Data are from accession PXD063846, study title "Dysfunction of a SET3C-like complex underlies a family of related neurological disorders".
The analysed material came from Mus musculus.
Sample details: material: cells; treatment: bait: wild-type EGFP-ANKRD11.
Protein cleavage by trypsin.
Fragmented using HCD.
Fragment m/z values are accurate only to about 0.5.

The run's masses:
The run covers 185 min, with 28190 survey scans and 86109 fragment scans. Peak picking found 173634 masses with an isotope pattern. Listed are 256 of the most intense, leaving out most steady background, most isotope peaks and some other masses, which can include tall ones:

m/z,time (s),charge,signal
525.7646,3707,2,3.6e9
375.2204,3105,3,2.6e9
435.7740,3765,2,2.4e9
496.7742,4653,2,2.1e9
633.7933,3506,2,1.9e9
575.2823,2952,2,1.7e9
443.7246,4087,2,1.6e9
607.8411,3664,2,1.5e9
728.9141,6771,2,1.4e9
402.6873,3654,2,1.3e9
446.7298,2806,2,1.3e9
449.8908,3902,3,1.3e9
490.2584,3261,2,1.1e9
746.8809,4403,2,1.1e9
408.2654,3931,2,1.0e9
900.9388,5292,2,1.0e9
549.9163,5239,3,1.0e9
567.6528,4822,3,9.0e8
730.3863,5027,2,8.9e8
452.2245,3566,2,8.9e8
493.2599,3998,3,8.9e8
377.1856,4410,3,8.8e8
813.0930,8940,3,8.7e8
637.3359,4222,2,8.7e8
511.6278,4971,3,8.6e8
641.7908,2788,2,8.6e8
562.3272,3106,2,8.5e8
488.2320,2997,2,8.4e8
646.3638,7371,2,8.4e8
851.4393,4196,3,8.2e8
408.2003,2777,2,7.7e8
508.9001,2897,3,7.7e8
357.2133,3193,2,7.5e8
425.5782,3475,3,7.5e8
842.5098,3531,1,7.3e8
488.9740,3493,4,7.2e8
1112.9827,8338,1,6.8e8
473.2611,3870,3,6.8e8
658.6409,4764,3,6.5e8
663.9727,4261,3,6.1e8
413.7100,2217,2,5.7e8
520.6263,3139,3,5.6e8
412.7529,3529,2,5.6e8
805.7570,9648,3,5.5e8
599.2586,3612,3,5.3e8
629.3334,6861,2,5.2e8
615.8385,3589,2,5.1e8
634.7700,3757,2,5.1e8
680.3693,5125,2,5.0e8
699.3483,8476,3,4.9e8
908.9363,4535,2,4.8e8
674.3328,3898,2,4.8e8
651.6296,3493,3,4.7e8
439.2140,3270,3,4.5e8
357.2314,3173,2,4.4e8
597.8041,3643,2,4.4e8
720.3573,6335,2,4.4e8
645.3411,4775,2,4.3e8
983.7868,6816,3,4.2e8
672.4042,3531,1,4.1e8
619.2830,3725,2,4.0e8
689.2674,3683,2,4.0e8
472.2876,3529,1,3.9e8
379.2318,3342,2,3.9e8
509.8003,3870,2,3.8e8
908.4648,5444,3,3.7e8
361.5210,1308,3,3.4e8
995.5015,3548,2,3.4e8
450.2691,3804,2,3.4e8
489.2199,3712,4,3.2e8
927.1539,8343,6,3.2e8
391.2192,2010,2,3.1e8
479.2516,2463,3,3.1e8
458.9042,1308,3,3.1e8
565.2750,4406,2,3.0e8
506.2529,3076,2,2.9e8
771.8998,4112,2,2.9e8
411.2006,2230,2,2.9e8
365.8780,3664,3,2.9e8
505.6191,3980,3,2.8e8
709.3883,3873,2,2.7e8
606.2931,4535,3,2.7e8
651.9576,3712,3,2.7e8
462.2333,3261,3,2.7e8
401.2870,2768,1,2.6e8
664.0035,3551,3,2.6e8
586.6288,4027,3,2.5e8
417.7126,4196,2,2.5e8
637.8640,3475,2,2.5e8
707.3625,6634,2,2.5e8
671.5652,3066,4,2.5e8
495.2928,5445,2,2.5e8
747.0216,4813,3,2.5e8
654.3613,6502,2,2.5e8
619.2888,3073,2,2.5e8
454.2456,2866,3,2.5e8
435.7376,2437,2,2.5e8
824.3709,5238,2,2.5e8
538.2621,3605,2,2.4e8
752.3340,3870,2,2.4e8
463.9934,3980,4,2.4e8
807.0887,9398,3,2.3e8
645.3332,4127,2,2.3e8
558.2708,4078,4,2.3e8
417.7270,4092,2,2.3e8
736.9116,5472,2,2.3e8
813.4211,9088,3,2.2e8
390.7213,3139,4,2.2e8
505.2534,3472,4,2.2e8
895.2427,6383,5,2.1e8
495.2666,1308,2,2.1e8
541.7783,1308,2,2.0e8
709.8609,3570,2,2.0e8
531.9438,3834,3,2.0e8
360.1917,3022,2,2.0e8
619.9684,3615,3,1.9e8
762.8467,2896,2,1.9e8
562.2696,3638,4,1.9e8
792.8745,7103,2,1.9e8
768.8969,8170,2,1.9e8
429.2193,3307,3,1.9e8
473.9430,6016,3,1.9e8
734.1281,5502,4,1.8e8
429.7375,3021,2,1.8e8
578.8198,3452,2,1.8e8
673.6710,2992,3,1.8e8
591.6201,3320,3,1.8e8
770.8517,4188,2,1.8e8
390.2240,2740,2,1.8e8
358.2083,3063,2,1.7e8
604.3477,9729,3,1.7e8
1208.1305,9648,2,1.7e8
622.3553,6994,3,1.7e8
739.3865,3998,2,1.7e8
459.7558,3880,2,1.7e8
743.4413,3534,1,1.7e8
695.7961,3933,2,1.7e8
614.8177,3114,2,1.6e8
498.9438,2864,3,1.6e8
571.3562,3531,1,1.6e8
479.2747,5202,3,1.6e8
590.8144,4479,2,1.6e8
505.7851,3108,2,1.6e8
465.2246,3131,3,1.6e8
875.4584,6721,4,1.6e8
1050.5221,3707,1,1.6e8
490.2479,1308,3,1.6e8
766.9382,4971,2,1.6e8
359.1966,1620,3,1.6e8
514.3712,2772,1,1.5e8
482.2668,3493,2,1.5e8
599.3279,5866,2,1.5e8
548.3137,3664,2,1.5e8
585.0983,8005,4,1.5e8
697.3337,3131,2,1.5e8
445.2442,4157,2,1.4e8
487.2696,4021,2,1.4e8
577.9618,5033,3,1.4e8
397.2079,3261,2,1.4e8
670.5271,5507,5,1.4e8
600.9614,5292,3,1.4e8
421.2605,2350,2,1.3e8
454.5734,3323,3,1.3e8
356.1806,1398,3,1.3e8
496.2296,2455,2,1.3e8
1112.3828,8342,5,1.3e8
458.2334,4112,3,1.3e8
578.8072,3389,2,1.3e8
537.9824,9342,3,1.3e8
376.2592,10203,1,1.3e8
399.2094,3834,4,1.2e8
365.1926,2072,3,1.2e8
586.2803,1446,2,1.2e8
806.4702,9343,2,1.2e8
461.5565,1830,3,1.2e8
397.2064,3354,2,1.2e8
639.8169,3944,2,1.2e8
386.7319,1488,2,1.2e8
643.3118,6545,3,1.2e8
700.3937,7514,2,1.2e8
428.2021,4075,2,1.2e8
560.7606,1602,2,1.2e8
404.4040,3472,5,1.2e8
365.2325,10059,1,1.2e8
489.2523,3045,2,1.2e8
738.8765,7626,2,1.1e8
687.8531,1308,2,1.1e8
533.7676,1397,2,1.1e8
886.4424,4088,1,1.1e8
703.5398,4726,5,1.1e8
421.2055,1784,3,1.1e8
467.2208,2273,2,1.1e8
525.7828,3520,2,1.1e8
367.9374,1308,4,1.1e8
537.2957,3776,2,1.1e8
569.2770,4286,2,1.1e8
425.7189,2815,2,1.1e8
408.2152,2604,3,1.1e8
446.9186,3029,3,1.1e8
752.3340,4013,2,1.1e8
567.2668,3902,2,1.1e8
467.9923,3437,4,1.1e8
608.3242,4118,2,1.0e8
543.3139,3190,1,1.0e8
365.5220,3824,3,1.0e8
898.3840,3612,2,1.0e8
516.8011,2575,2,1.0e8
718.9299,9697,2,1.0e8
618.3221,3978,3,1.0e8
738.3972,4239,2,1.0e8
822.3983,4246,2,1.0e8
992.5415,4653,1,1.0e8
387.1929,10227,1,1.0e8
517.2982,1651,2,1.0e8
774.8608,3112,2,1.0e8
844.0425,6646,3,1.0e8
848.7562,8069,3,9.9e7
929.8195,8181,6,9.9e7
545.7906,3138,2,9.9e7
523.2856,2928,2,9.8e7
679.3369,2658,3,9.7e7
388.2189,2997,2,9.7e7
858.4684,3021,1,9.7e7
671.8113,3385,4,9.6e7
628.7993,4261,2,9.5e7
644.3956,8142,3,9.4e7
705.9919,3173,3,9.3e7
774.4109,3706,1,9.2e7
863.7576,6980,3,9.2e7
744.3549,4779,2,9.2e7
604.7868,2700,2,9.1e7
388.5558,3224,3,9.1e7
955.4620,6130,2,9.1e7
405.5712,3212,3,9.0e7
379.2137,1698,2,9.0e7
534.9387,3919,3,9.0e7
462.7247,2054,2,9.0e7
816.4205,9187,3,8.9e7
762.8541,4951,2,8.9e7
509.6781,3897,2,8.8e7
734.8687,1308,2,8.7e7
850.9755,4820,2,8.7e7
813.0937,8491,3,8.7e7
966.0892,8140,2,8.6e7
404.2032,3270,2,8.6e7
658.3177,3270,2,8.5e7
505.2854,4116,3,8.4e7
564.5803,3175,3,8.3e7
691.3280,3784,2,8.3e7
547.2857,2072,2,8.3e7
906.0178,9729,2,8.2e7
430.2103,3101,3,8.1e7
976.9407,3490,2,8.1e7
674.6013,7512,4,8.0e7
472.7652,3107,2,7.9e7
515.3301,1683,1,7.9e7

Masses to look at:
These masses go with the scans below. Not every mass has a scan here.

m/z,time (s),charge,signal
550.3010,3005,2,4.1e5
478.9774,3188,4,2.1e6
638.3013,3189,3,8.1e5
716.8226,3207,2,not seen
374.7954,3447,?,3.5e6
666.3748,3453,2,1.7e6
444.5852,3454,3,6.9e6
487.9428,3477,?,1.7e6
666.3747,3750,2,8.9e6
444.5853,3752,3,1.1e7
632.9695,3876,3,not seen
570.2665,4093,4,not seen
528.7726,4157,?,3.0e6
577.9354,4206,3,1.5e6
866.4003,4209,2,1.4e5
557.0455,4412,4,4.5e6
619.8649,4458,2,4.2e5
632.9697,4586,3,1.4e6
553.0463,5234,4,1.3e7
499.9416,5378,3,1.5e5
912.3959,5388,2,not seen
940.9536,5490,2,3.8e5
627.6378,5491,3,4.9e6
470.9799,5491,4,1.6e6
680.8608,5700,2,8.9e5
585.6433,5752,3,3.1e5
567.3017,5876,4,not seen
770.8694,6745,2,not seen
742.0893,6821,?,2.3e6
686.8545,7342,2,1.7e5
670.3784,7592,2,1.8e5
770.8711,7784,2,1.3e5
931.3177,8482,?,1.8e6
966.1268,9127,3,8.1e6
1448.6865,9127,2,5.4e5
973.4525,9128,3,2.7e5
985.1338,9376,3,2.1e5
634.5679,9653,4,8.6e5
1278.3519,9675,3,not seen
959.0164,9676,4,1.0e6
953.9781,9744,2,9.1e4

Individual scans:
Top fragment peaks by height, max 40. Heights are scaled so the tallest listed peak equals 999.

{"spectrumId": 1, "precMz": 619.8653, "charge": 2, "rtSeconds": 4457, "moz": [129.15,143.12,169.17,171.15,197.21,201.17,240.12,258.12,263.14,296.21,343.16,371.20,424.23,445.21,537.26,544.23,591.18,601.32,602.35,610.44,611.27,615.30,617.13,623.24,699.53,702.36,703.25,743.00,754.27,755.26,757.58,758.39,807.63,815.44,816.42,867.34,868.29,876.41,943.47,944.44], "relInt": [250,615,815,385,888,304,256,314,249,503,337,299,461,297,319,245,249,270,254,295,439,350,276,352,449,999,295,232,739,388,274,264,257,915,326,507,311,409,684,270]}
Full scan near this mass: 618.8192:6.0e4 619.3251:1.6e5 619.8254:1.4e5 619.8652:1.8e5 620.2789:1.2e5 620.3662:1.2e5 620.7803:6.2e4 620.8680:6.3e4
ID: PVVQLSAVQAAR
Confidence: very strong
Peak labels: 702.36 [y7]; 815.44 [y8]; 197.21 [b2]; 169.17 [a2]; 943.47 [y9]; 296.21 [b3]; 424.23 [b4]; 615.30 [y6]; 816.42 [y8 M+1]; 537.26 [b5]; 445.21 [y4]; 703.25 [y7 M+1]; 944.44 [y9 M+1]; 544.23 [y5]

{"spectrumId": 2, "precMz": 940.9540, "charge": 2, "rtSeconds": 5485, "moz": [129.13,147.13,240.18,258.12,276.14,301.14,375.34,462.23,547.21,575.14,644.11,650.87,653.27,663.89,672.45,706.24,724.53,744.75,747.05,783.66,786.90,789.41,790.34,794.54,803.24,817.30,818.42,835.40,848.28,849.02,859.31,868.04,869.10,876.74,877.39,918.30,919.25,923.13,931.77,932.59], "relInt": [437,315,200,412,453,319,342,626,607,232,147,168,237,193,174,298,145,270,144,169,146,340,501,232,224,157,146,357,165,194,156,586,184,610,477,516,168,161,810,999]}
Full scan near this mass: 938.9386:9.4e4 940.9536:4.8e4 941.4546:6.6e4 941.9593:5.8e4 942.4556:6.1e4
ID: KGDMDELEKEMLSVEK
Confidence: very strong
Peak labels: 931.77 [parent-H2O 2+]; 462.23 [y4]; 876.74 [y15 2+]; 547.21 [b5]; 868.04 [b15 2+ or y15-H2O 2+]; 918.30 [b8]; 276.14 [y2]; 129.13 [y1-H2O]; 835.40 [y7]; 375.34 [y3]; 789.41 [b7]; 301.14 [b3]; 147.13 [y1]; 706.24 [y6]; 919.25 [b8 M+1]; 848.28 [y14 2+]; 817.30 [y7-H2O]

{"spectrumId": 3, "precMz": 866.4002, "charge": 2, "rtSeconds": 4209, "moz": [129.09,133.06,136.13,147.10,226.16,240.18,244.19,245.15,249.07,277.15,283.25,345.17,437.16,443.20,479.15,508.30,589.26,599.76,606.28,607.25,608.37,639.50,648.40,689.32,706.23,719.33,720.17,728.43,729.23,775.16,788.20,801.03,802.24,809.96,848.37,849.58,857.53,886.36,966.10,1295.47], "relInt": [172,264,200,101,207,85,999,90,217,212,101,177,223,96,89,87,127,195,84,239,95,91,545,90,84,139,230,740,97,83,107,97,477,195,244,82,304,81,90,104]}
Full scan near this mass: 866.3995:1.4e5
ID: LYC(cam)PK(cam)C(cam)MDVYTPK
Confidence: weak
Competing matches: LYC(cam)PKC(cam)M(cam)DVYTPK - very weak
Peak labels for the leading candidate: 244.19 [y2]; 728.43 [y11 2+]; 648.40 [y10 2+]; 857.53 [parent-H2O 2+]; 607.25 [y5]; 437.16 [b3]; 249.07 [a2]; 277.15 [b2]; 226.16 [y2-H2O]; 136.13 [imm Y]; 599.76 [y9 2+]; 809.96 [y12 2+]; 345.17 [y3]; 129.09 [y1-H2O]; 719.33 [b5]; 589.26 [y5-H2O]; 1295.47 [y10]; 147.10 [y1]; 801.03 [y12-H2O 2+]; 608.37 [y5 M+1]; 639.50 [y10-H2O 2+]; 508.30 [y4]

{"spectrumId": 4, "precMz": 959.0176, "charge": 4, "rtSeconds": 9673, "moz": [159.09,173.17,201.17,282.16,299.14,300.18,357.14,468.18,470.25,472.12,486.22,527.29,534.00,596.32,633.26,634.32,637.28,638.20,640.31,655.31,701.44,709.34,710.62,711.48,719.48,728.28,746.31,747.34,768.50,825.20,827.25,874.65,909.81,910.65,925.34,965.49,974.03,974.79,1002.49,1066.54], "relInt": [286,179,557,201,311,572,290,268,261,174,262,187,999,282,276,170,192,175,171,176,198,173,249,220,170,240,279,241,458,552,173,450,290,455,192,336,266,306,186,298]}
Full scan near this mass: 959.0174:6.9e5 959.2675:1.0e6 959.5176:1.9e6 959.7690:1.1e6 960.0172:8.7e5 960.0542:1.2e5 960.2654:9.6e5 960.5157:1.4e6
ID: EAVWFLSNITAGNQQQVQAVIDAGLIPM(ox)IIHQLAK
Confidence: strong
Peak labels: 534.00 [y9 2+]; 300.18 [b3]; 201.17 [b2]; 825.20 [y15 2+]; 768.50 [y14 2+ or y21 3+]; 874.65 [y16 2+]; 299.14 [y5 2+]; 1066.54 [y9]; 909.81 [y17 2+]; 159.09 [imm W]; 596.32 [y5]; 746.31 [b6]; 633.26 [b5]; 468.18 [b4-H2O]; 974.03 [y18 2+]; 486.22 [b4]; 728.28 [b6-H2O]; 282.16 [b3-H2O]; 925.34 [y26 3+]; 173.17 [a2]; 709.34 [y6]

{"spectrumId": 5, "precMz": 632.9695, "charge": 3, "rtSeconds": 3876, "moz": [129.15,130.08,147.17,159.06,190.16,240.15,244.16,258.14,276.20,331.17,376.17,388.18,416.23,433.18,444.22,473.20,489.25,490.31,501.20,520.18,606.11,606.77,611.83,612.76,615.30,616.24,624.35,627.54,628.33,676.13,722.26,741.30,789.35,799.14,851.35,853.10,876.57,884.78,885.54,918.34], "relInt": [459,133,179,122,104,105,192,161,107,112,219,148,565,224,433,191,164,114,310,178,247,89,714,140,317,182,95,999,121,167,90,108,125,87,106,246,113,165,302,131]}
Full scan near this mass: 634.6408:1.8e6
Relative to scan 2, this peptide measures about 15.99 Da heavier. The peaks in common include scan 2's b7, b8, y1 and y2. Shifted by that mass, divided by the ion's charge: that scan's y6 to 722.26, y7 to 851.35, y15 2+ to 884.78.
ID: KGDMDELEKEM(ox)LSVEK
Confidence: very strong
Peak labels: 129.15 [y1-H2O]; 444.22 [y4-H2O]; 147.17 [y1]; 676.13 [b6 or y11 2+]; 884.78 [y15 2+]; 258.14 [y2-H2O]; 918.34 [b8]; 789.35 [b7]; 276.20 [y2]; 851.35 [y7]; 722.26 [y6]; 799.14 [y13 2+]

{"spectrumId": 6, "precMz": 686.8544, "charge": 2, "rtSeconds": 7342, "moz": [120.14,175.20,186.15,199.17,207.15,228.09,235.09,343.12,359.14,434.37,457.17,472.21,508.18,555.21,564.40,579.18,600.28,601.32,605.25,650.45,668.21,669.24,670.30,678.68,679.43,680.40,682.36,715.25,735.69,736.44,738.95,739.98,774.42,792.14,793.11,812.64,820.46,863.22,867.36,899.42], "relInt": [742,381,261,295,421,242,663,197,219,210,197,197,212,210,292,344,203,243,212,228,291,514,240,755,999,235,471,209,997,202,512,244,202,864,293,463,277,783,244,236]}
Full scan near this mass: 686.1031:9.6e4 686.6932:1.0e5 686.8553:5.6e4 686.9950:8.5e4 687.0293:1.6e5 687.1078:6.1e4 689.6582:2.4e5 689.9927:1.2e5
ID: KAPSGC(cam)GGGELALR
Confidence: strong
Peak labels: 678.68 [parent-NH3 2+]; 175.20 [y1]; 601.32 [b6 or y5]; 359.14 [y3]; 715.25 [b8 or y7]; 472.21 [y4]

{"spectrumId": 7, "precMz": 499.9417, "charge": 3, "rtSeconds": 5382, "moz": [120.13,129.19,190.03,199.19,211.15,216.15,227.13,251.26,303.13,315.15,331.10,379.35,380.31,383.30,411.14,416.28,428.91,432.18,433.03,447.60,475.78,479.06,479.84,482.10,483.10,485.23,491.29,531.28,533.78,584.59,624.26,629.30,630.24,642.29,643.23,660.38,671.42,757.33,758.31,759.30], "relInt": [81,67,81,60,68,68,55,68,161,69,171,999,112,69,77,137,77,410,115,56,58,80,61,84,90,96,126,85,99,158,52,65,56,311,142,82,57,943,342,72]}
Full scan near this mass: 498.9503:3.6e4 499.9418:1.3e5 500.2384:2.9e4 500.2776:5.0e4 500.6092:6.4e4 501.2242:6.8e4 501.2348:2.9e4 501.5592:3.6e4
ID: (cam)-C(cam)LTPLVPEDLRK
Confidence: moderate
Peak labels: 379.35 [y6 2+]; 757.33 [y6]; 432.18 [b3]; 758.31 [y6 M+1]; 642.29 [b5]; 331.10 [b2]; 303.13 [y2]; 584.59 [y10 2+]; 643.23 [b5 M+1]; 416.28 [y3]; 433.03 [b3 M+1]; 533.78 [y9 2+]; 485.23 [y8 2+]; 531.28 [y4]; 660.38 [y5]; 190.03 [a1]; 428.91 [y7 2+]; 624.26 [b5-H2O]

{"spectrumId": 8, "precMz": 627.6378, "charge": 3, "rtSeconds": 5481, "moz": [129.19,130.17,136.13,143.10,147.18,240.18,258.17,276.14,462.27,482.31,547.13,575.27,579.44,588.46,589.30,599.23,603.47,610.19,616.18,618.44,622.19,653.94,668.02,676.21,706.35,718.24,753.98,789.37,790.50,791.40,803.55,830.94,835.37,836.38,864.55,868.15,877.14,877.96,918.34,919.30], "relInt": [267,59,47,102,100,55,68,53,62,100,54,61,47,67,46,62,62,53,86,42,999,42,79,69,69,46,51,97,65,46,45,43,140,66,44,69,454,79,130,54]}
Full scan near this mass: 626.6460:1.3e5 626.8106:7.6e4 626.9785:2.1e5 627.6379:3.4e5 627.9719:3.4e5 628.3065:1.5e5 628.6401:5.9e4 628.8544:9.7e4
The same neutral mass as scan 2, at another charge and at about the same time. Recurring here: scan 2's b7, b8, y1, y2, y4, y6, y7 and y15 2+.
ID: KGDMDELEKEMLSVEK
Confidence: very strong
Peak labels: 877.14 [y15 2+]; 129.19 [y1-H2O]; 835.37 [y7]; 918.34 [b8]; 482.31 [y8 2+]; 147.18 [y1]; 789.37 [b7]; 668.02 [y11 2+]; 676.21 [b6]; 706.35 [y6]; 258.17 [y2-H2O]; 588.46 [b10 2+]; 836.38 [y7 M+1]; 790.50 [b7 M+1]; 603.47 [y10 2+]; 462.27 [y4]; 575.27 [y5]; 919.30 [b8 M+1]; 547.13 [b5]; 276.14 [y2]; 753.98 [b13 2+]; 803.55 [b14 2+]; 653.94 [b11 2+]

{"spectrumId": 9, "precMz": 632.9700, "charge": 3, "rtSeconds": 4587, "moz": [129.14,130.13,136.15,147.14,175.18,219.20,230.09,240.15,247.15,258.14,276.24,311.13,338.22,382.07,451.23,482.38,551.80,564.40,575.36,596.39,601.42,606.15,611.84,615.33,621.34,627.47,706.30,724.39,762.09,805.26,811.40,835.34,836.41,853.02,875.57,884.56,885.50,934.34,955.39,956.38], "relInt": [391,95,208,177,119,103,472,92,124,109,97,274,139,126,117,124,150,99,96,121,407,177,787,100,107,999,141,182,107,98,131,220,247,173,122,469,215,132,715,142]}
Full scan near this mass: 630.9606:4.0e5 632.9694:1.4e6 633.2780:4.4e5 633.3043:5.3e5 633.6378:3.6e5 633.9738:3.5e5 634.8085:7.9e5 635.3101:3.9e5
The same precursor as scan 5, but 12 min later. A modification may sit on another residue here, which would move the fragments between the two sites. The peaks in common include that scan's y1, y2 and y15 2+.
ID: KGDM(ox)DELEKEMLSVEK
Confidence: very strong
Peak labels: 884.56 [y15 2+]; 129.14 [y1-H2O]; 835.34 [y7]; 147.14 [y1]; 706.30 [y6]; 934.34 [b8]; 811.40 [b14 2+]; 482.38 [y8 2+]; 596.39 [b10 2+]; 258.14 [y2-H2O]; 762.09 [b13 2+]; 805.26 [b7]; 276.24 [y2]; 575.36 [y5]

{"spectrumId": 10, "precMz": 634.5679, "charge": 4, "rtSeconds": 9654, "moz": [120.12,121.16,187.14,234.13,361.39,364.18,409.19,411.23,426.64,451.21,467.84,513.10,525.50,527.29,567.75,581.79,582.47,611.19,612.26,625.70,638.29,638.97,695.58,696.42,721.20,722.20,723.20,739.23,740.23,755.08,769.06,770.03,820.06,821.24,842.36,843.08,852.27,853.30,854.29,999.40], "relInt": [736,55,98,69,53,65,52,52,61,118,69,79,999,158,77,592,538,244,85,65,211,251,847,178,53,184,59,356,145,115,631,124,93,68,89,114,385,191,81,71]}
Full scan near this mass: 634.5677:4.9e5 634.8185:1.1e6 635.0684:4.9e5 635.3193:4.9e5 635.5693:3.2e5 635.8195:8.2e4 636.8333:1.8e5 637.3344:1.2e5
ID: HDRDIALLDLINFFIQC(cam)SGC(cam)K
Confidence: very strong
Peak labels: 525.50 [b9 2+]; 695.58 [b12 2+]; 120.12 [imm F]; 769.06 [b13 2+]; 581.79 [b10 2+]; 852.27 [y7]; 739.23 [y6]; 611.19 [y5]; 638.29 [b11 2+]; 853.30 [y7 M+1]; 722.20 [y6-NH3]; 740.23 [y6 M+1]; 451.21 [y4]; 842.36 [b14 2+]; 612.26 [y5 M+1]; 513.10 [b13 3+]; 999.40 [y8]; 467.84 [b8 2+]; 364.18 [y3]; 426.64 [y7 2+]; 723.20 [y6-NH3 M+1]; 721.20 [y6-H2O]; 411.23 [b7 2+]; 409.19 [b3]

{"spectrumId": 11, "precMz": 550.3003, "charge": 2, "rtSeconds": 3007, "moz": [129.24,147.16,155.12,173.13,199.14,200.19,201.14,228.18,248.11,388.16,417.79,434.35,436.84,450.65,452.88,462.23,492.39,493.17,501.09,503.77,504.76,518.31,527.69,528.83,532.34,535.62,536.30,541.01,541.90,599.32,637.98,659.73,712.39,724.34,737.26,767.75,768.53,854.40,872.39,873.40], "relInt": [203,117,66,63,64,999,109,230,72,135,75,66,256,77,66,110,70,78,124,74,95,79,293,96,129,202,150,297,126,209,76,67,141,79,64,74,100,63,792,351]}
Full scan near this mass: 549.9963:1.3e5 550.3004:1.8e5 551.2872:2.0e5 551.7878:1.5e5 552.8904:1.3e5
ID: (cam)-GIC(cam)IHTLTK
Confidence: strong
Peak labels: 200.19 [a2]; 872.39 [y7]; 873.40 [y7 M+1]; 436.84 [y7 2+]; 228.18 [b2]; 599.32 [y5]; 712.39 [y6]; 388.16 [b3]; 501.09 [b4]; 147.16 [y1]; 462.23 [y4]; 493.17 [y8 2+]; 248.11 [y2]; 854.40 [y7-H2O]

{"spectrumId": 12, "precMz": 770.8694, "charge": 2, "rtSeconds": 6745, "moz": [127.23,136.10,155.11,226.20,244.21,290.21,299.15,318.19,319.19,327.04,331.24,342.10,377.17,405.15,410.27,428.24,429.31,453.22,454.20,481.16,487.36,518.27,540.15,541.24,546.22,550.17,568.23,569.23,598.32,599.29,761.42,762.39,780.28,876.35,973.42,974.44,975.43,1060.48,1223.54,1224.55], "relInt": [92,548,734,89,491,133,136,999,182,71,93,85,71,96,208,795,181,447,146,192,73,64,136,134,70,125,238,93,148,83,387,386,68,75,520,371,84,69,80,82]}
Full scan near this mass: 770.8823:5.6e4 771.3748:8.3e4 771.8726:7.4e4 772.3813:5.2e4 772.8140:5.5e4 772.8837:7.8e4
ID: PGYYSPDYGIPSPK
Confidence: weak
Competing matches: PGYYSPDYGLPSPK - weak
Peak labels for the leading candidate: 318.19 [b3]; 428.24 [y4]; 155.11 [b2]; 136.10 [imm Y]; 973.42 [y9]; 244.21 [y2]; 453.22 [a4]; 761.42 [y7]; 974.44 [y9 M+1]; 568.23 [b5]; 410.27 [y4-H2O]; 481.16 [b4]; 429.31 [y4 M+1]; 598.32 [y6]; 540.15 [a5]; 290.21 [a3]; 550.17 [b5-H2O]; 331.24 [y3]; 569.23 [b5 M+1]; 127.23 [a2]; 226.20 [y2-H2O]; 1223.54 [y11]; 876.35 [y8]; 487.36 [y9 2+]; 1060.48 [y10]; 780.28 [b7]

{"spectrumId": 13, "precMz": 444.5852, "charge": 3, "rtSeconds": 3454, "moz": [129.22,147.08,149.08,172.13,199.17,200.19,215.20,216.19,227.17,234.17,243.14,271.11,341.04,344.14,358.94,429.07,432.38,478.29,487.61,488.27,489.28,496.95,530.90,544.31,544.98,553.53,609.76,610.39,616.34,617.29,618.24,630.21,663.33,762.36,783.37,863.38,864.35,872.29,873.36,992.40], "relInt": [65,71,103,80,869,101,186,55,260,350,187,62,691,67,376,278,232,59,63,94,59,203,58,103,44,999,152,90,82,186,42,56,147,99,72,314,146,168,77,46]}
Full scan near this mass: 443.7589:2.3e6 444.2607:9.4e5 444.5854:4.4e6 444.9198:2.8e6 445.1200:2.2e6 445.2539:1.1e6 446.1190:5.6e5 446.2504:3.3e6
ID: LILETVK(cam)EDSK
Confidence: moderate
Peak labels: 553.53 [y9 2+]; 199.17 [a2]; 234.17 [y2]; 863.38 [y7]; 227.17 [b2]; 432.38 [y7 2+]; 496.95 [y8 2+]; 609.76 [y10 2+]; 663.33 [y5]; 864.35 [y7 M+1]; 544.31 [y9-H2O 2+]; 762.36 [y6]; 147.08 [y1]; 129.22 [y1-H2O]; 478.29 [y4]; 992.40 [y8]

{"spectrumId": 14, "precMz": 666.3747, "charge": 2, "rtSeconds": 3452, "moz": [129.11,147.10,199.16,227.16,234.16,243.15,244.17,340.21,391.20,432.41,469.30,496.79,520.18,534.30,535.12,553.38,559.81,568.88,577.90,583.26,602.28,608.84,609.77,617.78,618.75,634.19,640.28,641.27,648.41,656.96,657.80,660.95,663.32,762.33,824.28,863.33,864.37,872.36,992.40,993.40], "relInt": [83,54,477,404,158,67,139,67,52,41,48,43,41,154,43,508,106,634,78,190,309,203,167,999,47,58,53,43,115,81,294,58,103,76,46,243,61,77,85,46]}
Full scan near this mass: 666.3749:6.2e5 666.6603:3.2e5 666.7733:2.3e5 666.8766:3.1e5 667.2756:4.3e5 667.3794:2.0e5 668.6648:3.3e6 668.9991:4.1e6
ID: LILETVK(cam)EDSK
Confidence: weak
Competing matches: LILETVKE(cam)DSK - very weak; LILETVKED(cam)SK - very weak
Peak labels for the leading candidate: 553.38 [y9 2+]; 199.16 [a2]; 227.16 [b2]; 863.33 [y7]; 234.16 [y2]; 663.32 [y5]; 992.40 [y8]; 129.11 [y1-H2O]; 762.33 [y6]; 340.21 [b3]; 864.37 [y7 M+1]; 147.10 [y1]; 469.30 [b4]; 993.40 [y8 M+1]; 496.79 [y8 2+]; 432.41 [y7 2+]

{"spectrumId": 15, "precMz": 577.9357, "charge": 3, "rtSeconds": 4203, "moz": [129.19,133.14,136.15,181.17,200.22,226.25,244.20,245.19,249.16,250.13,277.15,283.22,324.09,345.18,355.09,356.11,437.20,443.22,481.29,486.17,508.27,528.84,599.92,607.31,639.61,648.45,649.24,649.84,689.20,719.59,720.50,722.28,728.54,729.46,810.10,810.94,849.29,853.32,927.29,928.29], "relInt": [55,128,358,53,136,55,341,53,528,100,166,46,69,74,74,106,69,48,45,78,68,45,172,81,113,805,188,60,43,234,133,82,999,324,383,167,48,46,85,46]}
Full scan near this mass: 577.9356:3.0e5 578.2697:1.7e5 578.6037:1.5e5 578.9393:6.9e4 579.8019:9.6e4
ID: LYC(cam)PK(cam)C(cam)MDVYTPK
Confidence: moderate
Competing matches: LYC(cam)PKC(cam)M(cam)DVYTPK - very weak
Peak labels for the leading candidate: 728.54 [y11 2+]; 648.45 [y10 2+]; 249.16 [a2]; 810.10 [y12 2+]; 136.15 [imm Y]; 244.20 [y2]; 599.92 [y9 2+]; 277.15 [b2]; 722.28 [y6]; 607.31 [y5]; 345.18 [y3]; 437.20 [b3]; 508.27 [y4]; 129.19 [y1-H2O]; 226.25 [y2-H2O]; 853.32 [y7]

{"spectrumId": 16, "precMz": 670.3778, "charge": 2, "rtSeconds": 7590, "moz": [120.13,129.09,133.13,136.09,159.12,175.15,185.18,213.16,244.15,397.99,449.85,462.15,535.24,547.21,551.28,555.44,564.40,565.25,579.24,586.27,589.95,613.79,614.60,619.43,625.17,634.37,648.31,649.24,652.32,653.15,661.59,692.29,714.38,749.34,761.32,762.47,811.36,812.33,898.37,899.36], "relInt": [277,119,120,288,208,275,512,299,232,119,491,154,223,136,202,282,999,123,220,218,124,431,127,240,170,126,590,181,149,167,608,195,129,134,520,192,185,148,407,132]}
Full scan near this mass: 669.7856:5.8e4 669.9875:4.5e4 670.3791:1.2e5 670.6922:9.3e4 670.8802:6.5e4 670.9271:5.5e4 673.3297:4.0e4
ID: LVNDHLLNFVR
Confidence: very strong
Peak labels: 564.40 [y9 2+]; 661.59 [parent-H2O 2+]; 648.31 [y5]; 761.32 [y6]; 185.18 [a2]; 449.85 [y7 2+]; 613.79 [y10 2+]; 898.37 [y7]; 213.16 [b2]; 120.13 [imm F]; 175.15 [y1]; 535.24 [y4]; 579.24 [b5]; 551.28 [a5]; 692.29 [b6]; 762.47 [y6 M+1]; 649.24 [y5 M+1]; 899.36 [y7 M+1]

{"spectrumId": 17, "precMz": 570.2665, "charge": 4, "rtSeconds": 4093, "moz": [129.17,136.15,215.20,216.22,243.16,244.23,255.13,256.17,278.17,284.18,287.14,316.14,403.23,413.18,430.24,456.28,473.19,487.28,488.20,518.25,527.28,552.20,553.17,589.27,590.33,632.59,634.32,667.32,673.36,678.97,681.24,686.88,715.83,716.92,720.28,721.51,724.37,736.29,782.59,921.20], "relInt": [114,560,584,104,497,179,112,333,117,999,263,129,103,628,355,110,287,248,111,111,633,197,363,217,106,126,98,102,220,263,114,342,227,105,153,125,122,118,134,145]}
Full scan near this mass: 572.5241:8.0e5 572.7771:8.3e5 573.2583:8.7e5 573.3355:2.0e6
ID: none found

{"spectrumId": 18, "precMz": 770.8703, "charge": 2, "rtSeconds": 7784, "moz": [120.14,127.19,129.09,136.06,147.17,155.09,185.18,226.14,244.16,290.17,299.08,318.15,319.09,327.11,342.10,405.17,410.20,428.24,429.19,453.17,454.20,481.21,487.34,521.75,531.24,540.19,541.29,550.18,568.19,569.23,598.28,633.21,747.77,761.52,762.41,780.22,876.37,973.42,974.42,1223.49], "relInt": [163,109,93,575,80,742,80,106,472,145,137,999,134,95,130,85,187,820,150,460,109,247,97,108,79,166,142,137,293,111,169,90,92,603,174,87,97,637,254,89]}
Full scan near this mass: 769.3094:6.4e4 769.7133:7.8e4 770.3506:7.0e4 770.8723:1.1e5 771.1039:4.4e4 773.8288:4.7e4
ID: PGYYSPDYGIPSPK
Confidence: weak
Competing matches: PGYYSPDYGLPSPK - weak
Peak labels for the leading candidate: 318.15 [b3]; 428.24 [y4]; 155.09 [b2]; 973.42 [y9]; 761.52 [y7]; 136.06 [imm Y]; 244.16 [y2]; 453.17 [a4]; 568.19 [b5]; 974.42 [y9 M+1]; 481.21 [b4]; 410.20 [y4-H2O]; 762.41 [y7 M+1]; 598.28 [y6]; 540.19 [a5]; 429.19 [y4 M+1]; 290.17 [a3]; 541.29 [y5]; 550.18 [b5-H2O]; 569.23 [b5 M+1]; 127.19 [a2]; 521.75 [y10-H2O 2+]; 226.14 [y2-H2O]; 876.37 [y8]; 487.34 [y9 2+]; 129.09 [y1-H2O]; 1223.49 [y11]; 780.22 [b7]; 147.17 [y1]; 531.24 [y10 2+]

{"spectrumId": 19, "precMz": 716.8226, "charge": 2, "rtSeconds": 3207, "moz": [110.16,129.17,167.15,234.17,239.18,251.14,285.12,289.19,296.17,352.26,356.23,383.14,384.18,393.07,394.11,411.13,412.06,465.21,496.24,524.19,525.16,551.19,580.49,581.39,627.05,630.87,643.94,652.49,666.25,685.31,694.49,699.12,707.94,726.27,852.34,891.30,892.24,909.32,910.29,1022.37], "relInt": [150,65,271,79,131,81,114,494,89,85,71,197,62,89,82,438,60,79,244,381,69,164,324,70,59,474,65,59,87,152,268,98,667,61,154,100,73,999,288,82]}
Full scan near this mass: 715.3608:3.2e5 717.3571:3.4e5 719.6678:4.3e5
ID: (cam)-HTDTDVLEAC(cam)SK
Confidence: weak
Competing matches: HTD(cam)TDVLEAC(cam)SK - very weak; H(cam)TDTDVLEAC(cam)SK - very weak
Peak labels for the leading candidate: 707.94 [parent-H2O 2+]; 411.13 [b3]; 167.15 [a1]; 383.14 [a3]; 110.16 [imm H]; 393.07 [b3-H2O]; 296.17 [b2]; 1022.37 [y9]; 234.17 [y2]; 465.21 [y4]; 129.17 [y1-H2O]; 643.94 [b11 2+]; 726.27 [b6]; 412.06 [b3 M+1]; 627.05 [b5]

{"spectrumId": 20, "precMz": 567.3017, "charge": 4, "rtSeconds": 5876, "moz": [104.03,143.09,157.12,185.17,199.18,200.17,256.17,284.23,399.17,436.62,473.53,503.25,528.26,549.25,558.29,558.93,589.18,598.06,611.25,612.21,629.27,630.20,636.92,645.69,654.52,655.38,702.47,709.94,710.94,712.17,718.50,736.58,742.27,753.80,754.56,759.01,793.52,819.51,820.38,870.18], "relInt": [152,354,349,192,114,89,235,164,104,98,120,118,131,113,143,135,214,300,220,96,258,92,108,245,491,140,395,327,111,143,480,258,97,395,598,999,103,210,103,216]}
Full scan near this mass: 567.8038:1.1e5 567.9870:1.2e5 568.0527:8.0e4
ID: (cam)-IIDETMAQLQDLKNQHLAK
Confidence: moderate
Peak labels: 654.52 [y11 2+]; 718.50 [y12 2+]; 753.80 [y13 2+]; 143.09 [a1]; 598.06 [y10 2+]; 629.27 [b5]; 256.17 [a2]; 611.25 [b5-H2O]; 870.18 [y15 2+]; 819.51 [y14 2+]; 284.23 [b2]; 104.03 [imm M]; 528.26 [b4]; 503.25 [y13 3+]; 399.17 [b3]; 436.62 [y11 3+]; 742.27 [b6-H2O]; 612.21 [b5-H2O M+1]; 630.20 [b5 M+1]

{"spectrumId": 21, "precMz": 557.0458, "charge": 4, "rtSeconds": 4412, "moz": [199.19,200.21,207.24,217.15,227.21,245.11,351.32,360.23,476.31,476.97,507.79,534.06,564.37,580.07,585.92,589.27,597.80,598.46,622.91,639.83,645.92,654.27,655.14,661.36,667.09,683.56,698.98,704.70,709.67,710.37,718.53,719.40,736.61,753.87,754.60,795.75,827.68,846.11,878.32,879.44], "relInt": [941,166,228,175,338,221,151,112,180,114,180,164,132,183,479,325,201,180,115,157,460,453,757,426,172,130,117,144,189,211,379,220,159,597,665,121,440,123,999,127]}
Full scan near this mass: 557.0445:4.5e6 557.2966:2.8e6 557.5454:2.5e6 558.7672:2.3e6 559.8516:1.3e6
ID: IIDETM(ox)AQLQDLKNQHLAK
Confidence: very strong
Peak labels: 878.32 [y15 2+]; 199.19 [a2]; 753.87 [y13 2+]; 585.92 [y15 3+]; 654.27 [y11 2+]; 827.68 [y14 2+]; 718.53 [y12 2+]; 227.21 [b2]; 710.37 [y6]; 597.80 [y10 2+]; 476.31 [y8 2+]; 667.09 [y17 3+]; 534.06 [y9 2+]

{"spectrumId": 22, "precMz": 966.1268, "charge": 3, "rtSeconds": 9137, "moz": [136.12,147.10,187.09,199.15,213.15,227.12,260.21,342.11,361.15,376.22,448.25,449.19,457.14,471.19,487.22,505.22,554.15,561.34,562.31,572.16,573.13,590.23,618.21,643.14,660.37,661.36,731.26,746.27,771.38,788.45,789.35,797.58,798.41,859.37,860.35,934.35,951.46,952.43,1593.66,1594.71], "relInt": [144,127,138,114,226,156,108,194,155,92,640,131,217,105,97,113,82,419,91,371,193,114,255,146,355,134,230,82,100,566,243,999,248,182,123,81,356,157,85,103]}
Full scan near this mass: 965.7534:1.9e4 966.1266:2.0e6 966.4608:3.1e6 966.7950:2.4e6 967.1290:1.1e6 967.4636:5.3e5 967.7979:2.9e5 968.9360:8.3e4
ID: LLEDFLQEGEEPDEDDAYQVLSTLK
Confidence: very strong
Peak labels: 797.58 [y14 2+]; 448.25 [y4]; 788.45 [y7]; 561.34 [y5]; 951.46 [y8]; 660.37 [y6]; 618.21 [b5]; 789.35 [y7 M+1]; 731.26 [b6]; 859.37 [b7]; 952.43 [y8 M+1]; 227.12 [b2]; 361.15 [y3]; 136.12 [imm Y]; 661.36 [y6 M+1]; 449.19 [y4 M+1]; 147.10 [y1]; 860.35 [b7 M+1]; 199.15 [a2]; 590.23 [a5]; 260.21 [y2]; 471.19 [b4]; 1594.71 [y14 M+1]; 771.38 [y7-NH3]; 562.31 [y5 M+1]; 1593.66 [y14]

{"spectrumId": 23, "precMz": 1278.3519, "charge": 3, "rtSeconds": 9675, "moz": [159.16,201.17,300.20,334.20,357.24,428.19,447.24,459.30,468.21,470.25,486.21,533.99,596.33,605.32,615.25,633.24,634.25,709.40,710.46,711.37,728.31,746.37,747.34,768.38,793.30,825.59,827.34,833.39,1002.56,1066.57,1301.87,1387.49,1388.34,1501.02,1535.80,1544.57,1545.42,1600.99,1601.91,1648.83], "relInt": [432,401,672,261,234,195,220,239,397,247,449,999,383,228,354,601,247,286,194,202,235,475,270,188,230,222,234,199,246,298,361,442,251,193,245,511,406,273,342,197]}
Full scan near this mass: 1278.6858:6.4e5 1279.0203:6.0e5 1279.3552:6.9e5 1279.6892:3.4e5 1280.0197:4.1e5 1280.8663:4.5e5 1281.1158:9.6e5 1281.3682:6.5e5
The same neutral mass as scan 4, at another charge and at about the same time. Recurring here: that scan's b3, b4, b5, b6, y5, y6, y9 and y9 2+.
ID: EAVWFLSNITAGNQQQVQAVIDAGLIPM(ox)IIHQLAK
Confidence: strong
Peak labels: 533.99 [y9 2+]; 300.20 [b3]; 633.24 [b5]; 1544.57 [y29 2+]; 746.37 [b6]; 486.21 [b4]; 1387.49 [y26 2+]; 159.16 [imm W]; 201.17 [b2]; 468.21 [b4-H2O]; 596.33 [y5]; 615.25 [b5-H2O]; 1066.57 [y9]; 709.40 [y6]; 1600.99 [y30 2+]; 747.34 [b6 M+1]; 634.25 [b5 M+1]; 1535.80 [y14]; 459.30 [y4]; 728.31 [b6-H2O]; 605.32 [a5]; 711.37 [y13 2+]; 833.39 [b7]; 1648.83 [y15]; 1501.02 [y28 2+]; 768.38 [y14 2+ or y21 3+]

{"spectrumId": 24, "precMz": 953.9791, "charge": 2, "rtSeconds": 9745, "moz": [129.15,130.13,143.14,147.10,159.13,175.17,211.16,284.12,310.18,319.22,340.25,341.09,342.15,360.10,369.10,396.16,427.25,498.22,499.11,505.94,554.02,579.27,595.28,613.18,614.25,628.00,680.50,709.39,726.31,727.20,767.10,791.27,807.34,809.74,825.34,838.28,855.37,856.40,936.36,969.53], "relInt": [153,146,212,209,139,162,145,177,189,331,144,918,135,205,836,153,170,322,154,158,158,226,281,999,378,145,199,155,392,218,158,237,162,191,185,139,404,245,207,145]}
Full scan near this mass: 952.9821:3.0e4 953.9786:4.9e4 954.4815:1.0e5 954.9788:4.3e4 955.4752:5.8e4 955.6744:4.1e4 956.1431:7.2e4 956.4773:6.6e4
ID: (pyro)-QSGIEDLVNIEM(ox)FLTAK
Confidence: very strong
Peak labels: 613.18 [b6]; 341.09 [a4]; 369.10 [b4]; 855.37 [y7]; 726.31 [y6 or b7]; 614.25 [b6 M+1]; 319.22 [y3]; 498.22 [b5]; 595.28 [b6-H2O]; 856.40 [y7 M+1]; 579.27 [y5]; 147.10 [y1]; 825.34 [b8]; 807.34 [b8-H2O]; 709.39 [y6-NH3 or b7-NH3]; 838.28 [y7-NH3]

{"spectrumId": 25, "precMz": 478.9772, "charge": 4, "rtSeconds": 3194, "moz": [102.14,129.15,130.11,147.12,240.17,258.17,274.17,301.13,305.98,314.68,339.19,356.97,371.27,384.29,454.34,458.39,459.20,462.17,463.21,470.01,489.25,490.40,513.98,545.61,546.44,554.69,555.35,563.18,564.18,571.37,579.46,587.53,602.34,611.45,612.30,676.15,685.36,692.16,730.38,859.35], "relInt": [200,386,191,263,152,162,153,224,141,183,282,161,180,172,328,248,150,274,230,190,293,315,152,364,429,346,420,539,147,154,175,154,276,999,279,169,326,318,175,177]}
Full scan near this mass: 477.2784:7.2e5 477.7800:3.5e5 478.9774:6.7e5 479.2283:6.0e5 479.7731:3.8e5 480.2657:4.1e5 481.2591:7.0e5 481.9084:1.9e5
Relative to scan 2, this peptide measures about 31.99 Da heavier. Shared peaks include scan 2's b3, y1 and y4.
ID: KGDM(ox)DELEKEM(ox)LSVEK
Confidence: very strong
Peak labels: 611.45 [y10 2+]; 563.18 [b5]; 129.15 [y1-H2O]; 554.69 [y9 2+]; 692.16 [b6]; 490.40 [y8 2+]; 489.25 [y12 3+]; 602.34 [y10-H2O 2+]; 462.17 [y4]; 147.12 [y1]; 301.13 [b3]; 676.15 [y11 2+]; 258.17 [y2-H2O]; 564.18 [b5 M+1]

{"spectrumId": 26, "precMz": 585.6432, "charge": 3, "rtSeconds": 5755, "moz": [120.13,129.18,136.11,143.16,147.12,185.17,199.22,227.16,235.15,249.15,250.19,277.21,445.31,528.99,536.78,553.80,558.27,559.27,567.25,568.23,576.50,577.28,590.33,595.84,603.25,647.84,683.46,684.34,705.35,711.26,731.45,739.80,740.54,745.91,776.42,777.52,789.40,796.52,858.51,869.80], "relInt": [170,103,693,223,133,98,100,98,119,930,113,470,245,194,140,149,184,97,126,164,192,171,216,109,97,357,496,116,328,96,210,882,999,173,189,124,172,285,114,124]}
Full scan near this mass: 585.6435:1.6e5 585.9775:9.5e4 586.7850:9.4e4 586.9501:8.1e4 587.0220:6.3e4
ID: YLLADC(cam)NEAFIK(cam)IK
Confidence: moderate
Peak labels: 249.15 [a2]; 739.80 [y12 2+]; 136.11 [imm Y]; 683.46 [y11 2+]; 277.21 [b2]; 647.84 [y10 2+]; 705.35 [y5]; 445.31 [y3]; 590.33 [y9 2+ or b10-H2O 2+]; 576.50 [b5]; 776.42 [y6]; 558.27 [y4 or b5-H2O]; 120.13 [imm F]; 147.12 [y1]; 129.18 [y1-H2O]

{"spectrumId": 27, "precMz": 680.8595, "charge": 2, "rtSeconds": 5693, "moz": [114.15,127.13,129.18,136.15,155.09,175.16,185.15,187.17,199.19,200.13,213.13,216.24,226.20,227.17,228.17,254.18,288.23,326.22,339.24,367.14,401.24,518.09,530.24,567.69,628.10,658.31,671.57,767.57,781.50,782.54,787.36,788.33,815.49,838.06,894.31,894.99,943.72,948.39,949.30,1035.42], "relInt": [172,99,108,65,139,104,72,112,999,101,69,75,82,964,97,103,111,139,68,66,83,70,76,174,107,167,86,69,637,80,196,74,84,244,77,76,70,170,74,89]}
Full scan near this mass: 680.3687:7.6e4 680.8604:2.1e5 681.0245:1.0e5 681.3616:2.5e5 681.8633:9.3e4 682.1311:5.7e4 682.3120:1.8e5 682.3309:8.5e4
ID: LIVSC(cam)EQ(deam)EILR
Confidence: weak
Peak labels: 199.19 [a2]; 227.17 [b2]; 567.69 [y9 2+]; 948.39 [y7]; 326.22 [b3]; 288.23 [y2]; 175.16 [y1]; 1035.42 [y8]; 401.24 [y3]; 530.24 [y4]; 949.30 [y7 M+1]; 518.09 [y8 2+]

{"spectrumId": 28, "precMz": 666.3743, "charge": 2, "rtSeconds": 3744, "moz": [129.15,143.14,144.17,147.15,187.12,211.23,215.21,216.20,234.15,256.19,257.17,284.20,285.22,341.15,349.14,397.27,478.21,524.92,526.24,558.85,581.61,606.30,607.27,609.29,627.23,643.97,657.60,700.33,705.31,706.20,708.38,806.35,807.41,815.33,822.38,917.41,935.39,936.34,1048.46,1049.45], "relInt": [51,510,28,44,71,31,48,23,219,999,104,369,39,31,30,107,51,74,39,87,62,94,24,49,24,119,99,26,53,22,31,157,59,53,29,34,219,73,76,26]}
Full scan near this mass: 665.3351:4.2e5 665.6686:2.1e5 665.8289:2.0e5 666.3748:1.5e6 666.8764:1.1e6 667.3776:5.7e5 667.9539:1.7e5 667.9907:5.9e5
ID: (cam)-LILETVKEDSK
Confidence: strong
Peak labels: 256.19 [a2]; 143.14 [a1]; 284.20 [b2]; 935.39 [y8]; 234.15 [y2]; 806.35 [y7]; 397.27 [b3]; 657.60 [parent-H2O 2+]; 606.30 [y5]; 1048.46 [y9]; 524.92 [y9 2+]; 936.34 [y8 M+1]; 807.41 [y7 M+1]; 705.31 [y6]; 478.21 [y4]; 129.15 [y1-H2O]; 609.29 [b5-H2O]; 147.15 [y1]; 526.24 [b4]; 917.41 [y8-H2O]; 708.38 [b6-H2O]; 349.14 [y3]; 1049.45 [y9 M+1]; 627.23 [b5]; 607.27 [y5 M+1]; 706.20 [y6 M+1]

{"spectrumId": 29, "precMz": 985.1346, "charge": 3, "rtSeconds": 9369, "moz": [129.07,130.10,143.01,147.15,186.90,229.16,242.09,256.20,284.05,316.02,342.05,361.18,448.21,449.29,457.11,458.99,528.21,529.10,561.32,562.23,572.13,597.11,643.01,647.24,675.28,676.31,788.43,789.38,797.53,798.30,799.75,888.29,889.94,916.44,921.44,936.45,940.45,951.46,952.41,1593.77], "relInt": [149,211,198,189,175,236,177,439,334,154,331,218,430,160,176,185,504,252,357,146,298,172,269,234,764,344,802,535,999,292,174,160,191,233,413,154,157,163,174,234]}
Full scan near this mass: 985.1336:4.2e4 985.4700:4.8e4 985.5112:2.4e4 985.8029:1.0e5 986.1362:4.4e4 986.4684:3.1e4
ID: (cam)-LLEDFLQEGEEPDEDDAYQVLSTLK
Confidence: very weak
Peak labels: 797.53 [y14 2+]; 788.43 [y7]; 675.28 [b5]; 528.21 [b4]; 256.20 [a2]; 448.21 [y4]; 561.32 [y5]; 676.31 [b5 M+1]; 284.05 [b2]; 1593.77 [y14]; 647.24 [a5]; 916.44 [b7]; 361.18 [y3]; 130.10 [y1-NH3]; 143.01 [a1 or b2 2+]; 147.15 [y1]; 458.99 [b7 2+]; 242.09 [y2-H2O]; 951.46 [y8]; 449.29 [y4 M+1]; 129.07 [y1-H2O]; 562.23 [y5 M+1]

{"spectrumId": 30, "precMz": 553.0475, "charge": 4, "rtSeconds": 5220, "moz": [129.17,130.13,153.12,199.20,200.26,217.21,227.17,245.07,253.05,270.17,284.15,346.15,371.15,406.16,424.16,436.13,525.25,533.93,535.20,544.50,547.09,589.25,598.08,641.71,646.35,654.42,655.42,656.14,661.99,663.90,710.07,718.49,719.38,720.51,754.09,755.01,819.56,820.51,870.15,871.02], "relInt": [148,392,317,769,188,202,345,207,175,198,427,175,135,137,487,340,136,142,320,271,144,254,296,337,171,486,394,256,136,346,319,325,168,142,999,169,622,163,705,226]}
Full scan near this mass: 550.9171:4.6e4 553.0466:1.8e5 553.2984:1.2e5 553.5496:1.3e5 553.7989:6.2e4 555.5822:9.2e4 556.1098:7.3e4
Against scan 21, the neutral mass is about 15.99 Da lighter. Shared peaks include that scan's b2, y9 2+, y10 2+, y11 2+, y12 2+ and y13 2+. Shifted by that mass, divided by the ion's charge: that scan's y14 2+ to 819.56, y15 2+ to 870.15, y17 3+ to 661.99.
ID: IIDETMAQLQDLKNQHLAK
Confidence: very strong
Peak labels: 754.09 [y13 2+]; 199.20 [a2]; 870.15 [y15 2+]; 819.56 [y14 2+]; 654.42 [y11 2+]; 227.17 [b2]; 718.49 [y12 2+]; 598.08 [y10 2+]; 129.17 [y1-H2O]; 533.93 [y9 2+]; 661.99 [y17 3+]

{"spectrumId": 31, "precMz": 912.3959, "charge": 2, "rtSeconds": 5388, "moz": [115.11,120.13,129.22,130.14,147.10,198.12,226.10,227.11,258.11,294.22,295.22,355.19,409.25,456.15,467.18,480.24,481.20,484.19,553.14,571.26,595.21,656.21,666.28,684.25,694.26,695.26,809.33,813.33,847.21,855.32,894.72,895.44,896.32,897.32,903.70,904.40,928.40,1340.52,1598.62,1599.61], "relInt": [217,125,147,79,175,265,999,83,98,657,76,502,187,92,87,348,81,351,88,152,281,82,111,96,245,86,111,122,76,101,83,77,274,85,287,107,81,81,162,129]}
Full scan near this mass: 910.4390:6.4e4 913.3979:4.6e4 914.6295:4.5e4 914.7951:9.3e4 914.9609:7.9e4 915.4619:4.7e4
ID: PQEESLEDSDVDADFK
Confidence: very strong
Peak labels: 226.10 [b2]; 294.22 [y2]; 355.19 [b3]; 484.19 [b4]; 480.24 [y4]; 903.70 [parent-H2O 2+]; 595.21 [y5]; 896.32 [y8]; 198.12 [a2]; 694.26 [y6]; 409.25 [y3]; 147.10 [y1]; 1598.62 [y14]; 571.26 [b5]; 1599.61 [y14 M+1]; 120.13 [imm F]; 813.33 [b7]; 809.33 [y7]; 666.28 [b6-H2O]; 684.25 [b6]; 456.15 [a4]; 553.14 [b5-H2O]; 467.18 [b4-NH3]; 695.26 [y6 M+1]; 897.32 [y8 M+1]; 928.40 [b8]; 481.20 [y4 M+1]; 1340.52 [y12]

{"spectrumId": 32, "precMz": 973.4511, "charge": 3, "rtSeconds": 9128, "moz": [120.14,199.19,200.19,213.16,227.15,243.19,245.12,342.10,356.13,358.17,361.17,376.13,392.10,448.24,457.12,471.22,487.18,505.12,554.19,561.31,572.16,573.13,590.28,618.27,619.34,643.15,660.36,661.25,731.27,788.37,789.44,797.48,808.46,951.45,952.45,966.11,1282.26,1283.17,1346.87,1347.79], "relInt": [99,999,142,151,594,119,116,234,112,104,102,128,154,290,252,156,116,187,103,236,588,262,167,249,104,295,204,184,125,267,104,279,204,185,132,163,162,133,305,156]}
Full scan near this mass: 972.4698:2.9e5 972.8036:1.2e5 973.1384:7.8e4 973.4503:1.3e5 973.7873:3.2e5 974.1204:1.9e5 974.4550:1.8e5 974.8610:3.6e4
Compared with scan 22, this peptide measures about 21.97 Da heavier. The peaks in common include that scan's b5, b6, y3, y4, y5, y6, y7 and y8. Moved by the same mass, divided by the ion's charge: that scan's y14 2+ to 808.46.
ID: LLEDFLQEGEEPDEDDAYQVLSTLK + a sodium ion in place of a proton (+21.982 Da) (site open)
Confidence: strong
Peak labels: 199.19 [a2]; 227.15 [b2]; 1346.87 [y23 2+]; 448.24 [y4]; 788.37 [y7]; 618.27 [b5]; 561.31 [y5]; 808.46 [y14 2+]; 660.36 [y6]; 951.45 [y8]; 590.28 [a5]; 966.11 [y17 2+]; 1282.26 [y22 2+]; 471.22 [b4]; 952.45 [y8 M+1]; 731.27 [b6]; 243.19 [y2-NH3]; 356.13 [b3]; 789.44 [y7 M+1]; 619.34 [b5 M+1]; 361.17 [y3]; 120.14 [imm F]

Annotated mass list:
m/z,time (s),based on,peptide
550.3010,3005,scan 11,(cam)-GIC(cam)IHTLTK
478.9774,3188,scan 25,KGDM(ox)DELEKEM(ox)LSVEK
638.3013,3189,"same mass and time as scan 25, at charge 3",KGDM(ox)DELEKEM(ox)LSVEK
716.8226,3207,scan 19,(cam)-HTDTDVLEAC(cam)SK (only a guess)
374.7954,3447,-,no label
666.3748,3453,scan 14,LILETVK(cam)EDSK (only a guess)
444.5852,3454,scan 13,LILETVK(cam)EDSK (uncertain)
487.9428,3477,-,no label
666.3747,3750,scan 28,(cam)-LILETVKEDSK
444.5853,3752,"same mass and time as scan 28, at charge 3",(cam)-LILETVKEDSK
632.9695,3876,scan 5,KGDMDELEKEM(ox)LSVEK
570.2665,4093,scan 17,no label
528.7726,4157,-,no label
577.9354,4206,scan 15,LYC(cam)PK(cam)C(cam)MDVYTPK (site uncertain)
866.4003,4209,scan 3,LYC(cam)PK(cam)C(cam)MDVYTPK (uncertain)
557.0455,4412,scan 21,IIDETM(ox)AQLQDLKNQHLAK
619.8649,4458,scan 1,PVVQLSAVQAAR
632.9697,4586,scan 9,KGDM(ox)DELEKEMLSVEK
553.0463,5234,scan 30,IIDETMAQLQDLKNQHLAK
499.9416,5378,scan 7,(cam)-C(cam)LTPLVPEDLRK (uncertain)
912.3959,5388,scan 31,PQEESLEDSDVDADFK
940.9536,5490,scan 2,KGDMDELEKEMLSVEK
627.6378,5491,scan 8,KGDMDELEKEMLSVEK
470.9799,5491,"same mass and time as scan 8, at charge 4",KGDMDELEKEMLSVEK
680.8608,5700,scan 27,LIVSC(cam)EQ(deam)EILR (uncertain)
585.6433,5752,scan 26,YLLADC(cam)NEAFIK(cam)IK (uncertain)
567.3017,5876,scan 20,(cam)-IIDETMAQLQDLKNQHLAK (uncertain)
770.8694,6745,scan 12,PGYYSPDYGIPSPK (I or L uncertain)
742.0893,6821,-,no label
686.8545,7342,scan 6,KAPSGC(cam)GGGELALR
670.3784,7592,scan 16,LVNDHLLNFVR
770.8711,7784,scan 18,PGYYSPDYGIPSPK (I or L uncertain)
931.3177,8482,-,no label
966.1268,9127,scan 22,LLEDFLQEGEEPDEDDAYQVLSTLK
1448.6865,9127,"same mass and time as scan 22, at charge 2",LLEDFLQEGEEPDEDDAYQVLSTLK
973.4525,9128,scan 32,LLEDFLQEGEEPDEDDAYQVLSTLK with a sodium ion in place of a proton (+21.982 Da) (unlocalised)
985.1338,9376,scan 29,(cam)-LLEDFLQEGEEPDEDDAYQVLSTLK (only a guess)
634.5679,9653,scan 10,HDRDIALLDLINFFIQC(cam)SGC(cam)K
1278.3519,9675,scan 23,EAVWFLSNITAGNQQQVQAVIDAGLIPM(ox)IIHQLAK
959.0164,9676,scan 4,EAVWFLSNITAGNQQQVQAVIDAGLIPM(ox)IIHQLAK
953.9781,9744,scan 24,(pyro)-QSGIEDLVNIEM(ox)FLTAK